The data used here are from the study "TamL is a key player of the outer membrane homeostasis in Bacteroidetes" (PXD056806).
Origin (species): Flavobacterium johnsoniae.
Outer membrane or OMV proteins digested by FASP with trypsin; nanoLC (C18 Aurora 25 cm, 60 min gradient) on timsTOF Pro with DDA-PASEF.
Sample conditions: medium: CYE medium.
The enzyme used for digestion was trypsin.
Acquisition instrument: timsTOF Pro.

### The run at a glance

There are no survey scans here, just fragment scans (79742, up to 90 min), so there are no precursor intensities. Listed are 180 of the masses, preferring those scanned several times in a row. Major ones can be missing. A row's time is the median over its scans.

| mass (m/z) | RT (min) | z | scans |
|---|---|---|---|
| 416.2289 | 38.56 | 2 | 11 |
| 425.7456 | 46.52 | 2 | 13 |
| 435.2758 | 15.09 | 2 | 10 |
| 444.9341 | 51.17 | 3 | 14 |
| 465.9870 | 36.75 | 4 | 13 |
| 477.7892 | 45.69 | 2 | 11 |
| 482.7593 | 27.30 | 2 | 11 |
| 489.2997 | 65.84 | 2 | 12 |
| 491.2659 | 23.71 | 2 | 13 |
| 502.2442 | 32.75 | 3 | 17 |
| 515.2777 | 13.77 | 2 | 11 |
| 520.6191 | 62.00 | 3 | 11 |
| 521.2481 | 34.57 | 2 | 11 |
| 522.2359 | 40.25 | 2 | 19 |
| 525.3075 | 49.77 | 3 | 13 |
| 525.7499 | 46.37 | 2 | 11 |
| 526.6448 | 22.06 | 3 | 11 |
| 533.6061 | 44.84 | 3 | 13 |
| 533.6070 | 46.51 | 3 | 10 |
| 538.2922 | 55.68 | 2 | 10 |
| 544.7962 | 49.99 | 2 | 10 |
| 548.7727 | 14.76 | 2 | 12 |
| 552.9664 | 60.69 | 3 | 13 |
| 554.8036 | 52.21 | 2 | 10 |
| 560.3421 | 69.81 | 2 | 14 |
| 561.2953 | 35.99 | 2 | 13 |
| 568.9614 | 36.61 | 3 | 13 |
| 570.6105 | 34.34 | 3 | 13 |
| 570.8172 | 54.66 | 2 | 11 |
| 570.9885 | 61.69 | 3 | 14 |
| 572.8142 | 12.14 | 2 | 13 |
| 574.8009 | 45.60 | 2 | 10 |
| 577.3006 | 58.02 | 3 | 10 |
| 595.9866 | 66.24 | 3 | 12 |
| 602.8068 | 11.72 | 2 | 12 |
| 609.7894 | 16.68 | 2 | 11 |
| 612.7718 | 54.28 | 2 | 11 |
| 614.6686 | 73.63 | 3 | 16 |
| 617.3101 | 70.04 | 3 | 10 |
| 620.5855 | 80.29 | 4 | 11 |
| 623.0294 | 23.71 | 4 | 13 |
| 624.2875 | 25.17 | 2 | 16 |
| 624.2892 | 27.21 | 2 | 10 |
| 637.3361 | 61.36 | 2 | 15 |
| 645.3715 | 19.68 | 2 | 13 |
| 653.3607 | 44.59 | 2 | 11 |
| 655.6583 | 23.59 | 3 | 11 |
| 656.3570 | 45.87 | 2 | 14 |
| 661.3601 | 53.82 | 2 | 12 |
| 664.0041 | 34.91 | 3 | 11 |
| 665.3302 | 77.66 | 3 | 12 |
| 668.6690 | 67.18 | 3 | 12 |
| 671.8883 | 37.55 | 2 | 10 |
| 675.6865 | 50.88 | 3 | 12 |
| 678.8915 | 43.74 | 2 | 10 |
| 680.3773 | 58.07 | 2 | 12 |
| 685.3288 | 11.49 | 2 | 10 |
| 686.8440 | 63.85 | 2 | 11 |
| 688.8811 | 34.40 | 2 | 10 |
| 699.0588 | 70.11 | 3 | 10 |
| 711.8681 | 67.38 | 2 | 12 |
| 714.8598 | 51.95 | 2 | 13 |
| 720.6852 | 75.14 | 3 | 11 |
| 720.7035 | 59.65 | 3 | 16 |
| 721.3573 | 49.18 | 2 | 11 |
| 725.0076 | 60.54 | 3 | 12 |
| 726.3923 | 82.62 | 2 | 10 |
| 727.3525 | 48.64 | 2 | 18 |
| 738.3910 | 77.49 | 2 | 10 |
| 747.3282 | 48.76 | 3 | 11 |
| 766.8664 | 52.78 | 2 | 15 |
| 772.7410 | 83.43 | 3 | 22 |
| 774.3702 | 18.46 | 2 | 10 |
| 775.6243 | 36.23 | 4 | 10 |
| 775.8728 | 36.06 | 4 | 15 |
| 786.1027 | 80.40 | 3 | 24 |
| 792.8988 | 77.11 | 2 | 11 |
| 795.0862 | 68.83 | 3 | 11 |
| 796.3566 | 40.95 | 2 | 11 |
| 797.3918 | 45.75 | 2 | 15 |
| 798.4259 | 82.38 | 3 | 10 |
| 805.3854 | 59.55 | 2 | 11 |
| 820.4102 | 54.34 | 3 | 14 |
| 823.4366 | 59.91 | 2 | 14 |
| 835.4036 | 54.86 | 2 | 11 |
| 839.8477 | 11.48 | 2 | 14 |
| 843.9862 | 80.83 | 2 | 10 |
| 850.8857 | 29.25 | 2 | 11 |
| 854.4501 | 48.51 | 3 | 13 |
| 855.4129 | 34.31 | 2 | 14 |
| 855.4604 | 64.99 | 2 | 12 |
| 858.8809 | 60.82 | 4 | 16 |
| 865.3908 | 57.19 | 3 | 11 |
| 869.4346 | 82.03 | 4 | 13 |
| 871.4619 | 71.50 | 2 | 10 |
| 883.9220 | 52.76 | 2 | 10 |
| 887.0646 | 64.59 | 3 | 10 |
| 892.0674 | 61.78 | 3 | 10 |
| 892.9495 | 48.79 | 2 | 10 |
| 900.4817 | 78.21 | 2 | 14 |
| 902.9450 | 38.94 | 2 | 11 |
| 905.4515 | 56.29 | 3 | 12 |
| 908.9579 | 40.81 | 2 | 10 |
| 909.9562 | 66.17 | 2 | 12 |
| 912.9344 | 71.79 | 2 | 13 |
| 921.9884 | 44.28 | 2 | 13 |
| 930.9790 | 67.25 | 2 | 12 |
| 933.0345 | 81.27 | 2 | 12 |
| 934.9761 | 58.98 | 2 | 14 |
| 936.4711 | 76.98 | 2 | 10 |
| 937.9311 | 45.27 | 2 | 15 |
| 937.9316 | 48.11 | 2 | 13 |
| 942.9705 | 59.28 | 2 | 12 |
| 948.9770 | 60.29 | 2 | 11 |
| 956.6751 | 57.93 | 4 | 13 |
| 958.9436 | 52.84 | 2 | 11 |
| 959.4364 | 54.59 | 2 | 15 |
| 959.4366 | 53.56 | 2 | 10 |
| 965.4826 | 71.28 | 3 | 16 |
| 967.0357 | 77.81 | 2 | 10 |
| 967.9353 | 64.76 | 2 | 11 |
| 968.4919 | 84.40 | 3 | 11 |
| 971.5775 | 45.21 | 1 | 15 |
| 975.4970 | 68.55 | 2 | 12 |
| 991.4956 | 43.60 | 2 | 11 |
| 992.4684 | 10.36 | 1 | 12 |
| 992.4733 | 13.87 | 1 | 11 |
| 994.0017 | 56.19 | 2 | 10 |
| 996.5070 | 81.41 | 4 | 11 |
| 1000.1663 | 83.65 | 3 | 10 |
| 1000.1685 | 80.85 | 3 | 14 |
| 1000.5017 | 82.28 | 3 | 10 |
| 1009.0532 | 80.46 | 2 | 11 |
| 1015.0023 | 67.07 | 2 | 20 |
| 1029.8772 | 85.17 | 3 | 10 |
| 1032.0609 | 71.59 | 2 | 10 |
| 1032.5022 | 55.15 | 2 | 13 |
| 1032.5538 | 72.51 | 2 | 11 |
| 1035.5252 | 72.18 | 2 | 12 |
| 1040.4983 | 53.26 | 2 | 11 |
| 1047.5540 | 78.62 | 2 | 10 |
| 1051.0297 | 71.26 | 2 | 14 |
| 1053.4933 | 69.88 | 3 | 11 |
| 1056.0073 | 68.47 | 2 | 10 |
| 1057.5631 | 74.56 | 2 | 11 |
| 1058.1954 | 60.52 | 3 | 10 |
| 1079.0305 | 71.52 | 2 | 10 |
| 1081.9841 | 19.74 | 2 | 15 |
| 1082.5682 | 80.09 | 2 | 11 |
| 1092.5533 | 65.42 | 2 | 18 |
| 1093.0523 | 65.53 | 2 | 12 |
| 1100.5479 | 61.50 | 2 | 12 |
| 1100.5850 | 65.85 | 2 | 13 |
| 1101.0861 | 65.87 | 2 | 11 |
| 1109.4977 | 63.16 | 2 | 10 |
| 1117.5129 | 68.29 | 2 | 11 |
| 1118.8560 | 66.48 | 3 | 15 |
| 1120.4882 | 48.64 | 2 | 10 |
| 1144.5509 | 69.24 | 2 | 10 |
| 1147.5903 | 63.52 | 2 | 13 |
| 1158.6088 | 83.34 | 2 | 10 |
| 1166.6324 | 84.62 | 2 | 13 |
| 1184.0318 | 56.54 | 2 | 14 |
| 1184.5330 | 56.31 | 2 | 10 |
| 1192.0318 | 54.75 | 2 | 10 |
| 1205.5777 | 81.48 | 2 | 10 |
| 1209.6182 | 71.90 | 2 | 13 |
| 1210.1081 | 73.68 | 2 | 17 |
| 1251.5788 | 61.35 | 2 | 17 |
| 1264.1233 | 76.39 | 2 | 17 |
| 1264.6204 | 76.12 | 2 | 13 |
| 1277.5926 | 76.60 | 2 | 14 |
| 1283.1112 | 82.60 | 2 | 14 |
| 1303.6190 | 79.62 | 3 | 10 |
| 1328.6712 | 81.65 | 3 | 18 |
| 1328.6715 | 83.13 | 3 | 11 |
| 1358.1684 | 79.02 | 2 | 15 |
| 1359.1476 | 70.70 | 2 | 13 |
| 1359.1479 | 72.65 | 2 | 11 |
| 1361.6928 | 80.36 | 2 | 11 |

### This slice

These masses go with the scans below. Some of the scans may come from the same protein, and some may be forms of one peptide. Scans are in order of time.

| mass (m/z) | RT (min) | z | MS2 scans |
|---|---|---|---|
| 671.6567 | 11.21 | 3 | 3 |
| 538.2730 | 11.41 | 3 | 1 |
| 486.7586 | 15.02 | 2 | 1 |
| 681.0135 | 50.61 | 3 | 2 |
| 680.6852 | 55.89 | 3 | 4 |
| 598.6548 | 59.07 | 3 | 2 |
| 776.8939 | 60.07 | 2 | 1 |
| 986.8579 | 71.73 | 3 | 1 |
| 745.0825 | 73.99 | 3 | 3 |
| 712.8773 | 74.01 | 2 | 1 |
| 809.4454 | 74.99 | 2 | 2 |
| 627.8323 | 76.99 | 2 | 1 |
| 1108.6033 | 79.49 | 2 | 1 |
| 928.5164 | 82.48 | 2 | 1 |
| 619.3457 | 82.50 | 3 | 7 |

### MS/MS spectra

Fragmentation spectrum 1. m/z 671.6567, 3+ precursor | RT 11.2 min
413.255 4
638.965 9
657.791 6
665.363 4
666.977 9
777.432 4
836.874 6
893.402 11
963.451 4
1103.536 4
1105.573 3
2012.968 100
Proposed peptide: VKNANHIEVDC(+57.02)SARDER
Chance of being right: 0.60
Protein: Type 2A encapsulin shell protein SrpI-like domain-containing protein (SAMN05444388_102184, A0A1M5IPY1), if the peptide is right
Ion assignments:
ion	m/z
b_4	413.255
b_7	777.432
y_7	893.402
b_10-NH3	1103.536
precursor	2012.968

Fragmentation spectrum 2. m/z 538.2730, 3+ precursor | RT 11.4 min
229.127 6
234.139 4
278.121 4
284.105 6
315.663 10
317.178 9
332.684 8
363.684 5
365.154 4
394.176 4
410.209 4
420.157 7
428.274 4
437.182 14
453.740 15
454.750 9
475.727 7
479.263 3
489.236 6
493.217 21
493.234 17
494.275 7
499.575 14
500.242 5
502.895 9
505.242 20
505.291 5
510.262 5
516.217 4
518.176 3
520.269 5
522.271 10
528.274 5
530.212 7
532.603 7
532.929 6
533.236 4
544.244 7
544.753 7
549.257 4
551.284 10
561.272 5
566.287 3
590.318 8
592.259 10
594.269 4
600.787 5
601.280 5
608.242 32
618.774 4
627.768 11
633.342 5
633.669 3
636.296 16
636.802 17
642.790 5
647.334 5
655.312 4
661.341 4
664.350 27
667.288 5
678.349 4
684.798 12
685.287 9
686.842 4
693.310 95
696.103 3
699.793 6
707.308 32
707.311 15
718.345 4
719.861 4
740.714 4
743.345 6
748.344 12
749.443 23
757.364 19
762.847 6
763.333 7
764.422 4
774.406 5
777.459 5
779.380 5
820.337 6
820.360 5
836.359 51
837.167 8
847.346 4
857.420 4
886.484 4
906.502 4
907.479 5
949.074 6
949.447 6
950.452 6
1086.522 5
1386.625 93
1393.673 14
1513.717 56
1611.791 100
Proposed peptide: VKNANHIEVDC(+57.02)SAR
Chance of being right: 0.90
Protein: Type 2A encapsulin shell protein SrpI-like domain-containing protein (SAMN05444388_102184, A0A1M5IPY1)
Ion assignments:
ion	m/z
y_2-NH3	229.127
b_6^2	332.684
b_8^2	453.740
int. HIEV	479.263
y_4	493.217
b_9-H2O^2	494.275
y_13^3	505.242
b_5-NH3	510.262
y_10-NH3^2	592.259
y_10^2	600.787
y_5	608.242
y_11-NH3^2	627.768
y_11^2	636.296
y_11^2 iso1	636.802
b_6-NH3	647.334
b_6	664.350
y_12-NH3^2	684.798
y_12^2	693.310
y_6	707.311
y_13-H2O^2	748.344
y_13^2	757.364
y_7	836.359
y_8	949.447
y_8 iso1	950.452
y_13	1513.717

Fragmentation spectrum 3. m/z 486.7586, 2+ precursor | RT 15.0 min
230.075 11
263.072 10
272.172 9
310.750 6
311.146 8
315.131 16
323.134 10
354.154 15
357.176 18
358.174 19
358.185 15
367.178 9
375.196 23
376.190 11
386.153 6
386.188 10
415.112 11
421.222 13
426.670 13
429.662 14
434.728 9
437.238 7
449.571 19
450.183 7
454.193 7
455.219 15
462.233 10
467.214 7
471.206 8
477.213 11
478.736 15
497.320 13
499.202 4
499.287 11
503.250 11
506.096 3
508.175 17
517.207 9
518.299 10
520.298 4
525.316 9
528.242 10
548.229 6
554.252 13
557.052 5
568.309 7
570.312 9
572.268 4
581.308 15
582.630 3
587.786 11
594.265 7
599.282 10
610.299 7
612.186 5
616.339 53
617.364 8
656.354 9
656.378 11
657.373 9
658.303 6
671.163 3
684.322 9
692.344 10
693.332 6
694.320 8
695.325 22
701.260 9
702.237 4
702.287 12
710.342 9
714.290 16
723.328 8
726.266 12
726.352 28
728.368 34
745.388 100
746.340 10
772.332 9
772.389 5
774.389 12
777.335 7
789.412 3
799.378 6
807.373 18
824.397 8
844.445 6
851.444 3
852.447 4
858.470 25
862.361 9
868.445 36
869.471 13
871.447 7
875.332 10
Proposed peptide: NLELQNNK
Chance of being right: 0.98
Protein: Hypothetical lipoprotein (Fjoh_2621, A5FGL7)
Ion assignments:
ion	m/z
b_3	357.176
y_3-NH3	358.174
y_3	375.196
y_7-NH3^2	421.222
y_4	503.250
y_5	616.339
b_6-NH3	695.325
y_6-NH3	728.368
y_6	745.388
y_7	858.470

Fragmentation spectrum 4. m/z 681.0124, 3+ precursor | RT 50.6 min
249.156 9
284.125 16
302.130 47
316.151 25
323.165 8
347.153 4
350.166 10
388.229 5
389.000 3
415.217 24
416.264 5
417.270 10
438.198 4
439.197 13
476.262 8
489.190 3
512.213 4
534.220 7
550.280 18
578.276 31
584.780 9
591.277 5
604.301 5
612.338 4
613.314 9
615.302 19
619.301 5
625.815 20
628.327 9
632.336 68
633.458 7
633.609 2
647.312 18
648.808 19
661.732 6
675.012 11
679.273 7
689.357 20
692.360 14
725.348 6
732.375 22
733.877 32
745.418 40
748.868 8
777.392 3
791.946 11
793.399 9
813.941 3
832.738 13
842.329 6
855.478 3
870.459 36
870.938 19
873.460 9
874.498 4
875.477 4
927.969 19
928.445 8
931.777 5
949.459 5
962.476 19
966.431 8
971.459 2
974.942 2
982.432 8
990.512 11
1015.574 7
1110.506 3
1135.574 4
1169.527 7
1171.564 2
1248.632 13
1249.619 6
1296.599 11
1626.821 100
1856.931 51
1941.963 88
Proposed peptide: VSDLYSKPYN(+0.98)QISEQLR
Chance of being right: 0.90
Protein: Type 2A encapsulin shell protein SrpI-like domain-containing protein (SAMN05444388_102184, A0A1M5IPY1)
Ion assignments:
ion	m/z
b_3-H2O	284.125
b_3	302.130
int. SDL	316.151
b_4	415.217
y_3	416.264
b_5	578.276
b_10^2	584.780
y_5-NH3	615.302
y_5	632.336
b_6-H2O	647.312
b_11^2	648.808
precursor-H2O^3	675.012
y_12^2	732.375
y_6	745.418
b_13^2	748.868
b_7	793.399
y_7-H2O	855.478
y_14^2	870.459
y_15^2	927.969
y_16-H2O^2	962.476
y_10	1248.632
b_11	1296.599
y_13	1626.821
y_16	1941.963

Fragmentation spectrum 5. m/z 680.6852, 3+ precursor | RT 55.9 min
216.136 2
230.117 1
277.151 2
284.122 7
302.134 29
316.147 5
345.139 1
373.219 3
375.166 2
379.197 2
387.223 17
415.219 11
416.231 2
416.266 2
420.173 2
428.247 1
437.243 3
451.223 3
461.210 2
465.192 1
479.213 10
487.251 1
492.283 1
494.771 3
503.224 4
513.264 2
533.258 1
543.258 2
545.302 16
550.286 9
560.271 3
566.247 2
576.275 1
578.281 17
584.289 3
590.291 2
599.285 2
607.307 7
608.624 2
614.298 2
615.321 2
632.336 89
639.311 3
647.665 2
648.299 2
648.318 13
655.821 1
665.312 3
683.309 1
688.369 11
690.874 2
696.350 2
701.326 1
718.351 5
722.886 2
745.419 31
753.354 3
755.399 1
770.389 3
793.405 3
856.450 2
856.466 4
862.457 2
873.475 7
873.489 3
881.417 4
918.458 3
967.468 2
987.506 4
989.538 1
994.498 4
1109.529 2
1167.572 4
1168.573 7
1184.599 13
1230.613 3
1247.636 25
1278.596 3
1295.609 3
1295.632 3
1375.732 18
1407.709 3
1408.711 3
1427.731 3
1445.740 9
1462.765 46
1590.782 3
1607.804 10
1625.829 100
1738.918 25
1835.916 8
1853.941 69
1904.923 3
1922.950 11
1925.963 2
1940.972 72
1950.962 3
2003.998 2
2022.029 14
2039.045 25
Against scan 4, the neutral mass is about 0.98 Da lighter. The peaks in common include scan 4's b_3, b_4, b_5, b_7, y_3, y_5 and y_6. Moved by the same mass, divided by the ion's charge: that scan's b_10^2 to 584.289, b_11 to 1295.632, b_11^2 to 648.318, y_10 to 1247.636, y_13 to 1625.829.
Proposed peptide: VSDLYSKPYNQISEQLR
Chance of being right: 0.99
Protein: Type 2A encapsulin shell protein SrpI-like domain-containing protein (SAMN05444388_102184, A0A1M5IPY1)
Ion assignments:
ion	m/z
int. SK	216.136
b_3-H2O	284.122
b_3	302.134
int. SDL	316.147
int. SEQ	345.139
y_6^2	373.219
int. PYN	375.166
int. YSK	379.197
a_4	387.223
b_4	415.219
y_3	416.266
y_7^2	437.243
int. SDLY	479.213
int. LYSK	492.283
int. PYNQ	503.224
y_4	545.302
a_5	550.286
b_5-H2O	560.271
b_5	578.281
b_10^2	584.289
y_5	632.336
b_11-H2O^2	639.311
y_16^3	647.665
b_11^2	648.318
b_6	665.312
y_11^2	688.369
b_12-NH3^2	696.350
y_12-H2O^2	722.886
y_6	745.419
b_7	793.405
y_7-NH3	856.450
y_7	873.475
y_15-H2O^2	918.458
b_10	1167.572
y_10-NH3	1230.613
y_10	1247.636
b_11-NH3	1278.596
b_11	1295.632
y_11	1375.732
b_12	1408.711
y_12-NH3	1445.740
y_12	1462.765
y_13-H2O	1607.804
y_13	1625.829
y_14	1738.918
y_15-H2O	1835.916
y_15	1853.941
y_16-H2O	1922.950
y_16	1940.972

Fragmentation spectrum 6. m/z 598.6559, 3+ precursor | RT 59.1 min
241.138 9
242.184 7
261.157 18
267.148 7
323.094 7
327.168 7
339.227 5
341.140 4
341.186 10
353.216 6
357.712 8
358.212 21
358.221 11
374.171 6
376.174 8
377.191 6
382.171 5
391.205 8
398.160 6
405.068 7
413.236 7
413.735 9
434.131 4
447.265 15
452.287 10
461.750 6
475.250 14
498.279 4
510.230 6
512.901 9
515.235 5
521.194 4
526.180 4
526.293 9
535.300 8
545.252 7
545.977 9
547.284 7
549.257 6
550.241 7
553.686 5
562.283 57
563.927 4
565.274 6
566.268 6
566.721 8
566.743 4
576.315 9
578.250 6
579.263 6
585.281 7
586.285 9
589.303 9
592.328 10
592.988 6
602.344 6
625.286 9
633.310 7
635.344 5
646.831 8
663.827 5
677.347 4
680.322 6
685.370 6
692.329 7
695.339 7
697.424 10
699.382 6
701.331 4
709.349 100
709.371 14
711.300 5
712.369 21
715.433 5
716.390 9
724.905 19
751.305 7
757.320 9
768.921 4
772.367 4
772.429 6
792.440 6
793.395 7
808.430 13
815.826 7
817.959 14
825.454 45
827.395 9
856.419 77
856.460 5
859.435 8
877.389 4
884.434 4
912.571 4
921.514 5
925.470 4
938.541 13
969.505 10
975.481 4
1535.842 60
Proposed peptide: IKVQNNQLFFSVDNK
Chance of being right: 0.99
Protein: Hypothetical lipoprotein (Fjoh_2621, A5FGL7)
Ion assignments:
ion	m/z
b_2	242.184
y_2	261.157
b_7^2	413.236
b_4-NH3	452.287
y_4	475.250
y_5-NH3	545.252
y_5	562.283
precursor-NH3^3	592.988
y_6-NH3	692.329
y_6	709.349
b_7-NH3	808.430
b_7	825.454
y_7	856.419
b_8-NH3	921.514
b_8	938.541
y_8	969.505

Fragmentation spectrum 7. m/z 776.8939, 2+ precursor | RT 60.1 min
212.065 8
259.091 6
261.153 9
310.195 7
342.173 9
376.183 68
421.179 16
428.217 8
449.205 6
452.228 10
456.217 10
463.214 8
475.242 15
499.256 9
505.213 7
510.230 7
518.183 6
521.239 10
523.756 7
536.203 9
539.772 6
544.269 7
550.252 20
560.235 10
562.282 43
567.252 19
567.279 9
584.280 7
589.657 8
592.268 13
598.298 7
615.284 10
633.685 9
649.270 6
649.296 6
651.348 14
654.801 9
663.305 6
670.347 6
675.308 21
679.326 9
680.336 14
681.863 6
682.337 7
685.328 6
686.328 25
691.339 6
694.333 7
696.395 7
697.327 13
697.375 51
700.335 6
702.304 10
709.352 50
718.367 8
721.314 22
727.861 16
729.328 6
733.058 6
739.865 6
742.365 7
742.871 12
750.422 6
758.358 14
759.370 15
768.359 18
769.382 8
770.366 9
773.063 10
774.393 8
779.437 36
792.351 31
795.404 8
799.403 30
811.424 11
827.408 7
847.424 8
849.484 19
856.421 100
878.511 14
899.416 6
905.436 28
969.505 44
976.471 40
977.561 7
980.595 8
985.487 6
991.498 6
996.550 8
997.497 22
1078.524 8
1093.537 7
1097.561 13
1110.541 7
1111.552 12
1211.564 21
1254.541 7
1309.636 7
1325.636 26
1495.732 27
Compared with scan 6, the neutral mass is about 241.17 Da lighter. Recurring here: scan 6's y_2, y_4, y_5, y_6, y_7 and y_8. Shifted by that mass: scan 6's b_7 to 584.280 (b_5 here), b_8 to 697.375 (b_6 here).
Proposed peptide: VQNNQLFFSVDNK
Chance of being right: 0.99
Protein: Hypothetical lipoprotein (Fjoh_2621, A5FGL7)
Ion assignments:
ion	m/z
y_2	261.153
b_3	342.173
y_3	376.183
int. FSVD	449.205
b_4	456.217
y_4	475.242
y_5-H2O	544.269
y_5	562.282
b_5-NH3	567.252
b_5	584.280
b_6-NH3	680.336
y_6-H2O	691.339
b_6	697.375
y_6	709.352
b_7-NH3	827.408
y_7	856.421
y_8	969.505
b_8	991.498
b_9	1078.524
y_9	1097.561
y_11	1325.636

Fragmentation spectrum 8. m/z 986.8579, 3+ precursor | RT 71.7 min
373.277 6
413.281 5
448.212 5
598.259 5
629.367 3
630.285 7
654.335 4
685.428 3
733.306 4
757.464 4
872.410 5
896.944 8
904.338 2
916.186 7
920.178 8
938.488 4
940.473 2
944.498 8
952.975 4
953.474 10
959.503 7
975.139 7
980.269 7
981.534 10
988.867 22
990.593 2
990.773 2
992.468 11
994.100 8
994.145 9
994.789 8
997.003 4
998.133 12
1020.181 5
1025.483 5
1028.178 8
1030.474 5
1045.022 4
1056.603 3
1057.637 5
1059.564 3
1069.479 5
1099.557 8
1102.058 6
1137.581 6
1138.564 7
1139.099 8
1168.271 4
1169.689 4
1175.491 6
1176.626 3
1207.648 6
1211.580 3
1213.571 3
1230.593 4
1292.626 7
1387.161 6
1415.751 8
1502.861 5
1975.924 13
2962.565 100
Proposed peptide: ERQESELINNKDYGLLSNVAPSQIIK
Chance of being right: 0.90
Protein: Type 2A encapsulin shell protein SrpI-like domain-containing protein (SAMN05444388_102184, A0A1M5IPY1)
Ion assignments:
ion	m/z
y_3	373.277
b_5	630.285
y_6	685.428
b_7	872.410
y_10	1056.603
b_9	1099.557
b_19^2	1102.058
b_20^2	1137.581
y_11	1169.689
b_10	1213.571
y_14	1502.861

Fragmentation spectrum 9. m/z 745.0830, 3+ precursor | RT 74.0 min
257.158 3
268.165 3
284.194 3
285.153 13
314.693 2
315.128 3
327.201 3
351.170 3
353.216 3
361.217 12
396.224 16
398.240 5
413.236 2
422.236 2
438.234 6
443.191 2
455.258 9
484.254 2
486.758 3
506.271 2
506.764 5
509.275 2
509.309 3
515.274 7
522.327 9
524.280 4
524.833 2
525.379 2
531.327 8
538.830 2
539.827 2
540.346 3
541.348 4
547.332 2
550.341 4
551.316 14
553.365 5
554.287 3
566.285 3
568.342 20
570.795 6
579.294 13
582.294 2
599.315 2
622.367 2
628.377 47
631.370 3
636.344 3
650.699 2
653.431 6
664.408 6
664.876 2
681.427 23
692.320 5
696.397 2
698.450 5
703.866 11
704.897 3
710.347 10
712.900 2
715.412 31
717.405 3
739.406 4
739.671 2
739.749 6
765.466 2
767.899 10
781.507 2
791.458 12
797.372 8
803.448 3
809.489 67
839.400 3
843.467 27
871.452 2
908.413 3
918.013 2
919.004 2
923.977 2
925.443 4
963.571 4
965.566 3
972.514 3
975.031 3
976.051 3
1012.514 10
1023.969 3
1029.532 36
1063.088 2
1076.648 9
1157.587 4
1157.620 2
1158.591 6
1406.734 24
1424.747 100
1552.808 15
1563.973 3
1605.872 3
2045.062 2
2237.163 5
Proposed peptide: QGVIGLIQPGLQGEQSPGLSVR
Chance of being right: 0.99
Protein: Type 2A encapsulin shell protein SrpI-like domain-containing protein (SAMN05444388_102184, A0A1M5IPY1)
Ion assignments:
ion	m/z
a_3	257.158
int. PGL	268.165
b_3	285.153
y_6^2	314.693
int. QGE	315.128
int. GVIG	327.201
y_3	361.217
int. IQPG	396.224
b_4	398.240
y_8-H2O^2	413.236
y_8^2	422.236
b_5-NH3	438.234
int. QGEQ	443.191
b_5	455.258
y_9^2	486.758
y_10-H2O^2	506.271
y_10-NH3^2	506.764
y_10^2	515.274
y_5	531.327
a_6	540.346
b_6-H2O	550.341
b_6-NH3	551.316
b_6	568.342
y_11-NH3^2	570.795
y_11^2	579.294
y_6	628.377
a_7	653.431
b_7-NH3	664.408
b_7	681.427
y_14-H2O^2	703.866
y_7	715.412
precursor-NH3^3	739.406
y_15-H2O^2	767.899
b_8	809.489
y_8	843.467
b_10	963.571
y_9	972.514
y_19^2	975.031
y_10-NH3	1012.514
y_10	1029.532
b_11	1076.648
y_11	1157.587
y_14-H2O	1406.734
y_14	1424.747
y_15	1552.808
b_16	1605.872

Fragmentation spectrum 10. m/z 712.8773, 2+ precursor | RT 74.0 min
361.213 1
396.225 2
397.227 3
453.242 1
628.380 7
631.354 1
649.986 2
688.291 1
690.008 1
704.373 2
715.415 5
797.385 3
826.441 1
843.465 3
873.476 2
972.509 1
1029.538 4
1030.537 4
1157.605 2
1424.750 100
Compared with scan 9, this peptide measures about 808.49 Da lighter. Recurring here: scan 9's y_3, y_6, y_7, y_8, y_9, y_10 and y_11. Shifted by that mass: that scan's b_16 to 797.385 (b_8 here).
Proposed peptide: PGLQGEQSPGLSVR
Chance of being right: 0.99
Protein: Type 2A encapsulin shell protein SrpI-like domain-containing protein (SAMN05444388_102184, A0A1M5IPY1)
Ion assignments:
ion	m/z
y_3	361.213
b_4	396.225
b_5	453.242
y_6	628.380
precursor-NH3^2	704.373
y_7	715.415
b_8	797.385
y_8-NH3	826.441
y_8	843.465
y_9	972.509
y_10	1029.538
y_10 iso1	1030.537
y_11	1157.605
precursor	1424.750

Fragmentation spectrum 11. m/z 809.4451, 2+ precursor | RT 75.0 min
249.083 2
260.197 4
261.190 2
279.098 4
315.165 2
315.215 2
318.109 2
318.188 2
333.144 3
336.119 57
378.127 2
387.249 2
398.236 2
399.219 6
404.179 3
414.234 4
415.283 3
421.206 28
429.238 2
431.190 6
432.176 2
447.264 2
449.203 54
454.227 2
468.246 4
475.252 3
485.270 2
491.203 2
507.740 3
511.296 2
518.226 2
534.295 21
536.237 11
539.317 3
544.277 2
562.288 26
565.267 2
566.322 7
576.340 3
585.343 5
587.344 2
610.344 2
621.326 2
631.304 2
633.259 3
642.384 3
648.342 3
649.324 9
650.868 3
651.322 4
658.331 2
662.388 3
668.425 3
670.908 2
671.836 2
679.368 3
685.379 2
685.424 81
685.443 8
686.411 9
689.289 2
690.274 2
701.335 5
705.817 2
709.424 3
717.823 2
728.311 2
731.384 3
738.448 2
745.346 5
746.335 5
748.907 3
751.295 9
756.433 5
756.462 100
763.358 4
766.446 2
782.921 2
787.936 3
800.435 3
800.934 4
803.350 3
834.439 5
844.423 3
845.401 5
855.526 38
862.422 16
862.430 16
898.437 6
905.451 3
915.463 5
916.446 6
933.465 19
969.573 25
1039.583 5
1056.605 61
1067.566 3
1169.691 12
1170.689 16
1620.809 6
Relative to scan 8, this peptide measures about 1340.68 Da lighter. Recurring here: that scan's y_6, y_10 and y_11.
Proposed peptide: DYGLLSNVAPSQIIK
Chance of being right: 0.99
Protein: Type 2A encapsulin shell protein SrpI-like domain-containing protein (SAMN05444388_102184, A0A1M5IPY1)
Ion assignments:
ion	m/z
y_2	260.197
b_2	279.098
int. LSN	315.165
b_3-H2O	318.109
b_3	336.119
int. LSNV	414.234
a_4	421.206
b_4-H2O	431.190
b_4	449.203
a_5	534.295
int. PSQII	539.317
b_5-H2O	544.277
b_5	562.288
y_11-H2O^2	576.340
y_11^2	585.343
a_6	621.326
b_6-H2O	631.304
b_6	649.324
y_6	685.424
y_7-H2O	738.448
b_7-H2O	745.346
b_7-NH3	746.335
y_7	756.462
b_7	763.358
precursor-H2O^2	800.435
precursor-NH3^2	800.934
a_8	834.439
b_8-H2O	844.423
b_8-NH3	845.401
y_8	855.526
b_8	862.430
b_9-H2O	915.463
b_9-NH3	916.446
b_9	933.465
y_9	969.573
y_10-NH3	1039.583
y_10	1056.605
y_11	1169.691
y_11 iso1	1170.689

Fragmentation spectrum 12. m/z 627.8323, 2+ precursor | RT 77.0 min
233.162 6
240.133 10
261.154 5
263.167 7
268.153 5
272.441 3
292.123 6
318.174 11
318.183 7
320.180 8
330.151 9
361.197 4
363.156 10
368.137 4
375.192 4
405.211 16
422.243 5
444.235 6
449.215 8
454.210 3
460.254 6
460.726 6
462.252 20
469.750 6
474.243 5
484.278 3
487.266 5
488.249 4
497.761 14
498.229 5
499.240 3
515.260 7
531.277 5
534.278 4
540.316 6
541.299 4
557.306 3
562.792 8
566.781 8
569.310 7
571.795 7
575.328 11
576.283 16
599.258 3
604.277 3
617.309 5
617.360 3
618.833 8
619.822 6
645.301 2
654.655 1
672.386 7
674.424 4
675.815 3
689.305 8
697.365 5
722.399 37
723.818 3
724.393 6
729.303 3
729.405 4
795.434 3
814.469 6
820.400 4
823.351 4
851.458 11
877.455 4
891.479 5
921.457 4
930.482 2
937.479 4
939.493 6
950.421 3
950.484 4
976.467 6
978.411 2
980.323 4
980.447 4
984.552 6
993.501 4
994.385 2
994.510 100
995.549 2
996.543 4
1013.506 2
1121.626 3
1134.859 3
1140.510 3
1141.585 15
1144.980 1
Proposed peptide: LFGSQFLTWR
Chance of being right: 0.99
Protein: Type 2A encapsulin shell protein SrpI-like domain-containing protein (SAMN05444388_102184, A0A1M5IPY1)
Ion assignments:
ion	m/z
a_2	233.162
b_3	318.183
y_2	361.197
b_4	405.211
y_3-H2O	444.235
y_7-NH3^2	460.726
y_3	462.252
y_8^2	497.761
b_5-H2O	515.260
y_4	575.328
precursor-H2O^2	618.833
y_5	722.399
b_8-NH3	877.455
y_7	937.479
y_8	994.510
y_9	1141.585

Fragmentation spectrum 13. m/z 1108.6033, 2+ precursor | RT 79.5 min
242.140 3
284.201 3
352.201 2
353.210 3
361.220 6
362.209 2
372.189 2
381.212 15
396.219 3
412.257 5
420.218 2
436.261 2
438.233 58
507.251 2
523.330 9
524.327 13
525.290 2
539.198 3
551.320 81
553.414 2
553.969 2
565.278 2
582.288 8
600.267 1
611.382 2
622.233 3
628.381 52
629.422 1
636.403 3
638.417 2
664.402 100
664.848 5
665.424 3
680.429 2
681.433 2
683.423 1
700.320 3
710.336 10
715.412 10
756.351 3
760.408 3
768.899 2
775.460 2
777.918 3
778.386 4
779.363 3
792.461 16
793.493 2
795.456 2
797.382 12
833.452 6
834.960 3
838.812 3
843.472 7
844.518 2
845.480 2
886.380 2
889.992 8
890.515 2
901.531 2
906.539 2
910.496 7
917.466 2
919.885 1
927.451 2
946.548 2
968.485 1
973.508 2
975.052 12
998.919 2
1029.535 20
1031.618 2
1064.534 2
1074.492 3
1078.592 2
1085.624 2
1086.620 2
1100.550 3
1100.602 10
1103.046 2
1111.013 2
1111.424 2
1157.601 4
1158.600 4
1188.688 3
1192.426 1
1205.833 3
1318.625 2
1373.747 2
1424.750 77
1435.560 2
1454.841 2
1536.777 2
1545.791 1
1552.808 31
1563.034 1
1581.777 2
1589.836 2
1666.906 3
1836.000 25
Relative to scan 9, the neutral mass is about 17.04 Da lighter. Recurring here: that scan's y_6, y_7, y_8, y_10, y_11, y_14, y_15 and y_19^2. Moved by the same mass: that scan's b_4 to 381.212, b_5 to 438.233, b_6 to 551.320, b_7 to 664.402, b_8 to 792.461.
Proposed peptide: (-17.03)-QGVIGLIQPGLQGEQSPGLSVR
Chance of being right: 0.99
Protein: Type 2A encapsulin shell protein SrpI-like domain-containing protein (SAMN05444388_102184, A0A1M5IPY1)
Ion assignments:
ion	m/z
y_3	361.220
b_4	381.212
int. GLIQ	412.257
b_5	438.233
b_6	551.320
int. PGLQGE	582.288
y_6	628.381
b_7	664.402
y_7	715.412
b_8	792.461
y_16^2	833.452
y_8	843.472
y_17^2	889.992
b_10	946.548
y_19^2	975.052
y_10	1029.535
y_11	1157.601
y_11 iso1	1158.600
b_14	1373.747
y_14	1424.750
y_15	1552.808
y_18	1836.000

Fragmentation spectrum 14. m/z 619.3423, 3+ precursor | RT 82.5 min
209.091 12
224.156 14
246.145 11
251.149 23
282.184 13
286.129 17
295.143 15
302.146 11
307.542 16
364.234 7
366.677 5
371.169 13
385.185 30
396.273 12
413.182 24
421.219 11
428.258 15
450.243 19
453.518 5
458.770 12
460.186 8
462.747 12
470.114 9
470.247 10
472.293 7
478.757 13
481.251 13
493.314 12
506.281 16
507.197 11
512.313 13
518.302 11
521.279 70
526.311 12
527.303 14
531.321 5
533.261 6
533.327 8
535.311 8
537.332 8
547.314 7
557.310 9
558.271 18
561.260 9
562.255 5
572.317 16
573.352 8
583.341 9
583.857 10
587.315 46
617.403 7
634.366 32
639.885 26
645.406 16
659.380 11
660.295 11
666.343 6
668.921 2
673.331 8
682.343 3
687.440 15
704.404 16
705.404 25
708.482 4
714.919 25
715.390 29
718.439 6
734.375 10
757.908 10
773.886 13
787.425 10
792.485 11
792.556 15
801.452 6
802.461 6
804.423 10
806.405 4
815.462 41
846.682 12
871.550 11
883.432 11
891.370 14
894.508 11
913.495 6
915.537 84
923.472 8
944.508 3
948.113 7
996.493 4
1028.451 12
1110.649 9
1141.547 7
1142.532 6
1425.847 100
Proposed peptide: EPGFFLLHPLAIAAFGR
Chance of being right: 0.99
Protein: Type 2A encapsulin shell protein SrpI-like domain-containing protein (SAMN05444388_102184, A0A1M5IPY1)
Ion assignments:
ion	m/z
b_2-H2O	209.091
int. PGF	302.146
int. LLH	364.234
b_4-H2O	413.182
y_4	450.243
y_5	521.279
y_11^2	583.341
y_6	634.366
y_12^2	639.885
b_12-H2O^2	659.380
b_6-H2O	673.331
y_7	705.404
y_8-NH3	801.452
b_7	804.423
y_15^2	815.462
y_9	915.537
b_8-H2O	923.472
y_13	1425.847

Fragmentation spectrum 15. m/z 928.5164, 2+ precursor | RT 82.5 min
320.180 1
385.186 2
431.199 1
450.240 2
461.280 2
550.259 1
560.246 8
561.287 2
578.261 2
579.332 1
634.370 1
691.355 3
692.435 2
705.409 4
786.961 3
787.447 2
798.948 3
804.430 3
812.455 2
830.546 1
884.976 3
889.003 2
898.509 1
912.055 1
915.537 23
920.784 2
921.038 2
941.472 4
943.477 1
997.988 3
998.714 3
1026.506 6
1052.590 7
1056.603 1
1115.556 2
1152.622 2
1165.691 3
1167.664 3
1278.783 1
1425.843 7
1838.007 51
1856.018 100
Same neutral mass as scan 14, in a different charge state and at about the same time. Recurring here: scan 14's b_7, y_4, y_6, y_7, y_9 and y_13.
Proposed peptide: EPGFFLLHPLAIAAFGR
Chance of being right: 0.99
Protein: Type 2A encapsulin shell protein SrpI-like domain-containing protein (SAMN05444388_102184, A0A1M5IPY1)
Ion assignments:
ion	m/z
b_4	431.199
y_4	450.240
b_5-H2O	560.246
b_5	578.261
y_6	634.370
b_6	691.355
y_7	705.409
y_14^2	786.961
b_7	804.430
y_9-NH3	898.509
y_9	915.537
b_8	941.472
y_10	1052.590
y_11	1165.691
y_12	1278.783
y_13	1425.843

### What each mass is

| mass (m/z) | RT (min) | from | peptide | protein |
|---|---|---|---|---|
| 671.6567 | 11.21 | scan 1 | VKNANHIEVDC(+57.02)SARDER (uncertain) | Type 2A encapsulin shell protein SrpI-like domain-containing protein (A0A1M5IPY1), if the peptide is right |
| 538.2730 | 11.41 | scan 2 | VKNANHIEVDC(+57.02)SAR | Type 2A encapsulin shell protein SrpI-like domain-containing protein (A0A1M5IPY1) |
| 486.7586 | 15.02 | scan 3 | NLELQNNK | Hypothetical lipoprotein (A5FGL7) |
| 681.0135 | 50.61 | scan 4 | VSDLYSKPYN(+0.98)QISEQLR | Type 2A encapsulin shell protein SrpI-like domain-containing protein (A0A1M5IPY1) |
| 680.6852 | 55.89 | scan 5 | VSDLYSKPYNQISEQLR | Type 2A encapsulin shell protein SrpI-like domain-containing protein (A0A1M5IPY1) |
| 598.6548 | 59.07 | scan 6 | IKVQNNQLFFSVDNK | Hypothetical lipoprotein (A5FGL7) |
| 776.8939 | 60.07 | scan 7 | VQNNQLFFSVDNK | Hypothetical lipoprotein (A5FGL7) |
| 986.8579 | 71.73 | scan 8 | ERQESELINNKDYGLLSNVAPSQIIK | Type 2A encapsulin shell protein SrpI-like domain-containing protein (A0A1M5IPY1) |
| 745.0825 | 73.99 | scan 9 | QGVIGLIQPGLQGEQSPGLSVR | Type 2A encapsulin shell protein SrpI-like domain-containing protein (A0A1M5IPY1) |
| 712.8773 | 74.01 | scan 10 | PGLQGEQSPGLSVR | Type 2A encapsulin shell protein SrpI-like domain-containing protein (A0A1M5IPY1) |
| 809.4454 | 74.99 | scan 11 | DYGLLSNVAPSQIIK | Type 2A encapsulin shell protein SrpI-like domain-containing protein (A0A1M5IPY1) |
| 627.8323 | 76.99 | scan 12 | LFGSQFLTWR | Type 2A encapsulin shell protein SrpI-like domain-containing protein (A0A1M5IPY1) |
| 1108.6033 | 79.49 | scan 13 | (-17.03)-QGVIGLIQPGLQGEQSPGLSVR | Type 2A encapsulin shell protein SrpI-like domain-containing protein (A0A1M5IPY1) |
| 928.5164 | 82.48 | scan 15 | EPGFFLLHPLAIAAFGR | Type 2A encapsulin shell protein SrpI-like domain-containing protein (A0A1M5IPY1) |
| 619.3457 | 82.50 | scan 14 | EPGFFLLHPLAIAAFGR | Type 2A encapsulin shell protein SrpI-like domain-containing protein (A0A1M5IPY1) |

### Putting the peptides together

- Scans 2, 4, 5, 8, 9, 10, 11, 12, 13, 14 and 15: 8 peptides of Type 2A encapsulin shell protein SrpI-like domain-containing protein (SAMN05444388_102184, A0A1M5IPY1). These scans cover residues 56-69, 103-119, 127-152, 173-189, 203-212 and 241-262 of its 306 residues. Scan 1 may belong here too.
- Scans 3, 6 and 7: 3 peptides of Hypothetical lipoprotein (Fjoh_2621, A5FGL7). These scans cover residues 140-147 and 153-167 of its 203 residues.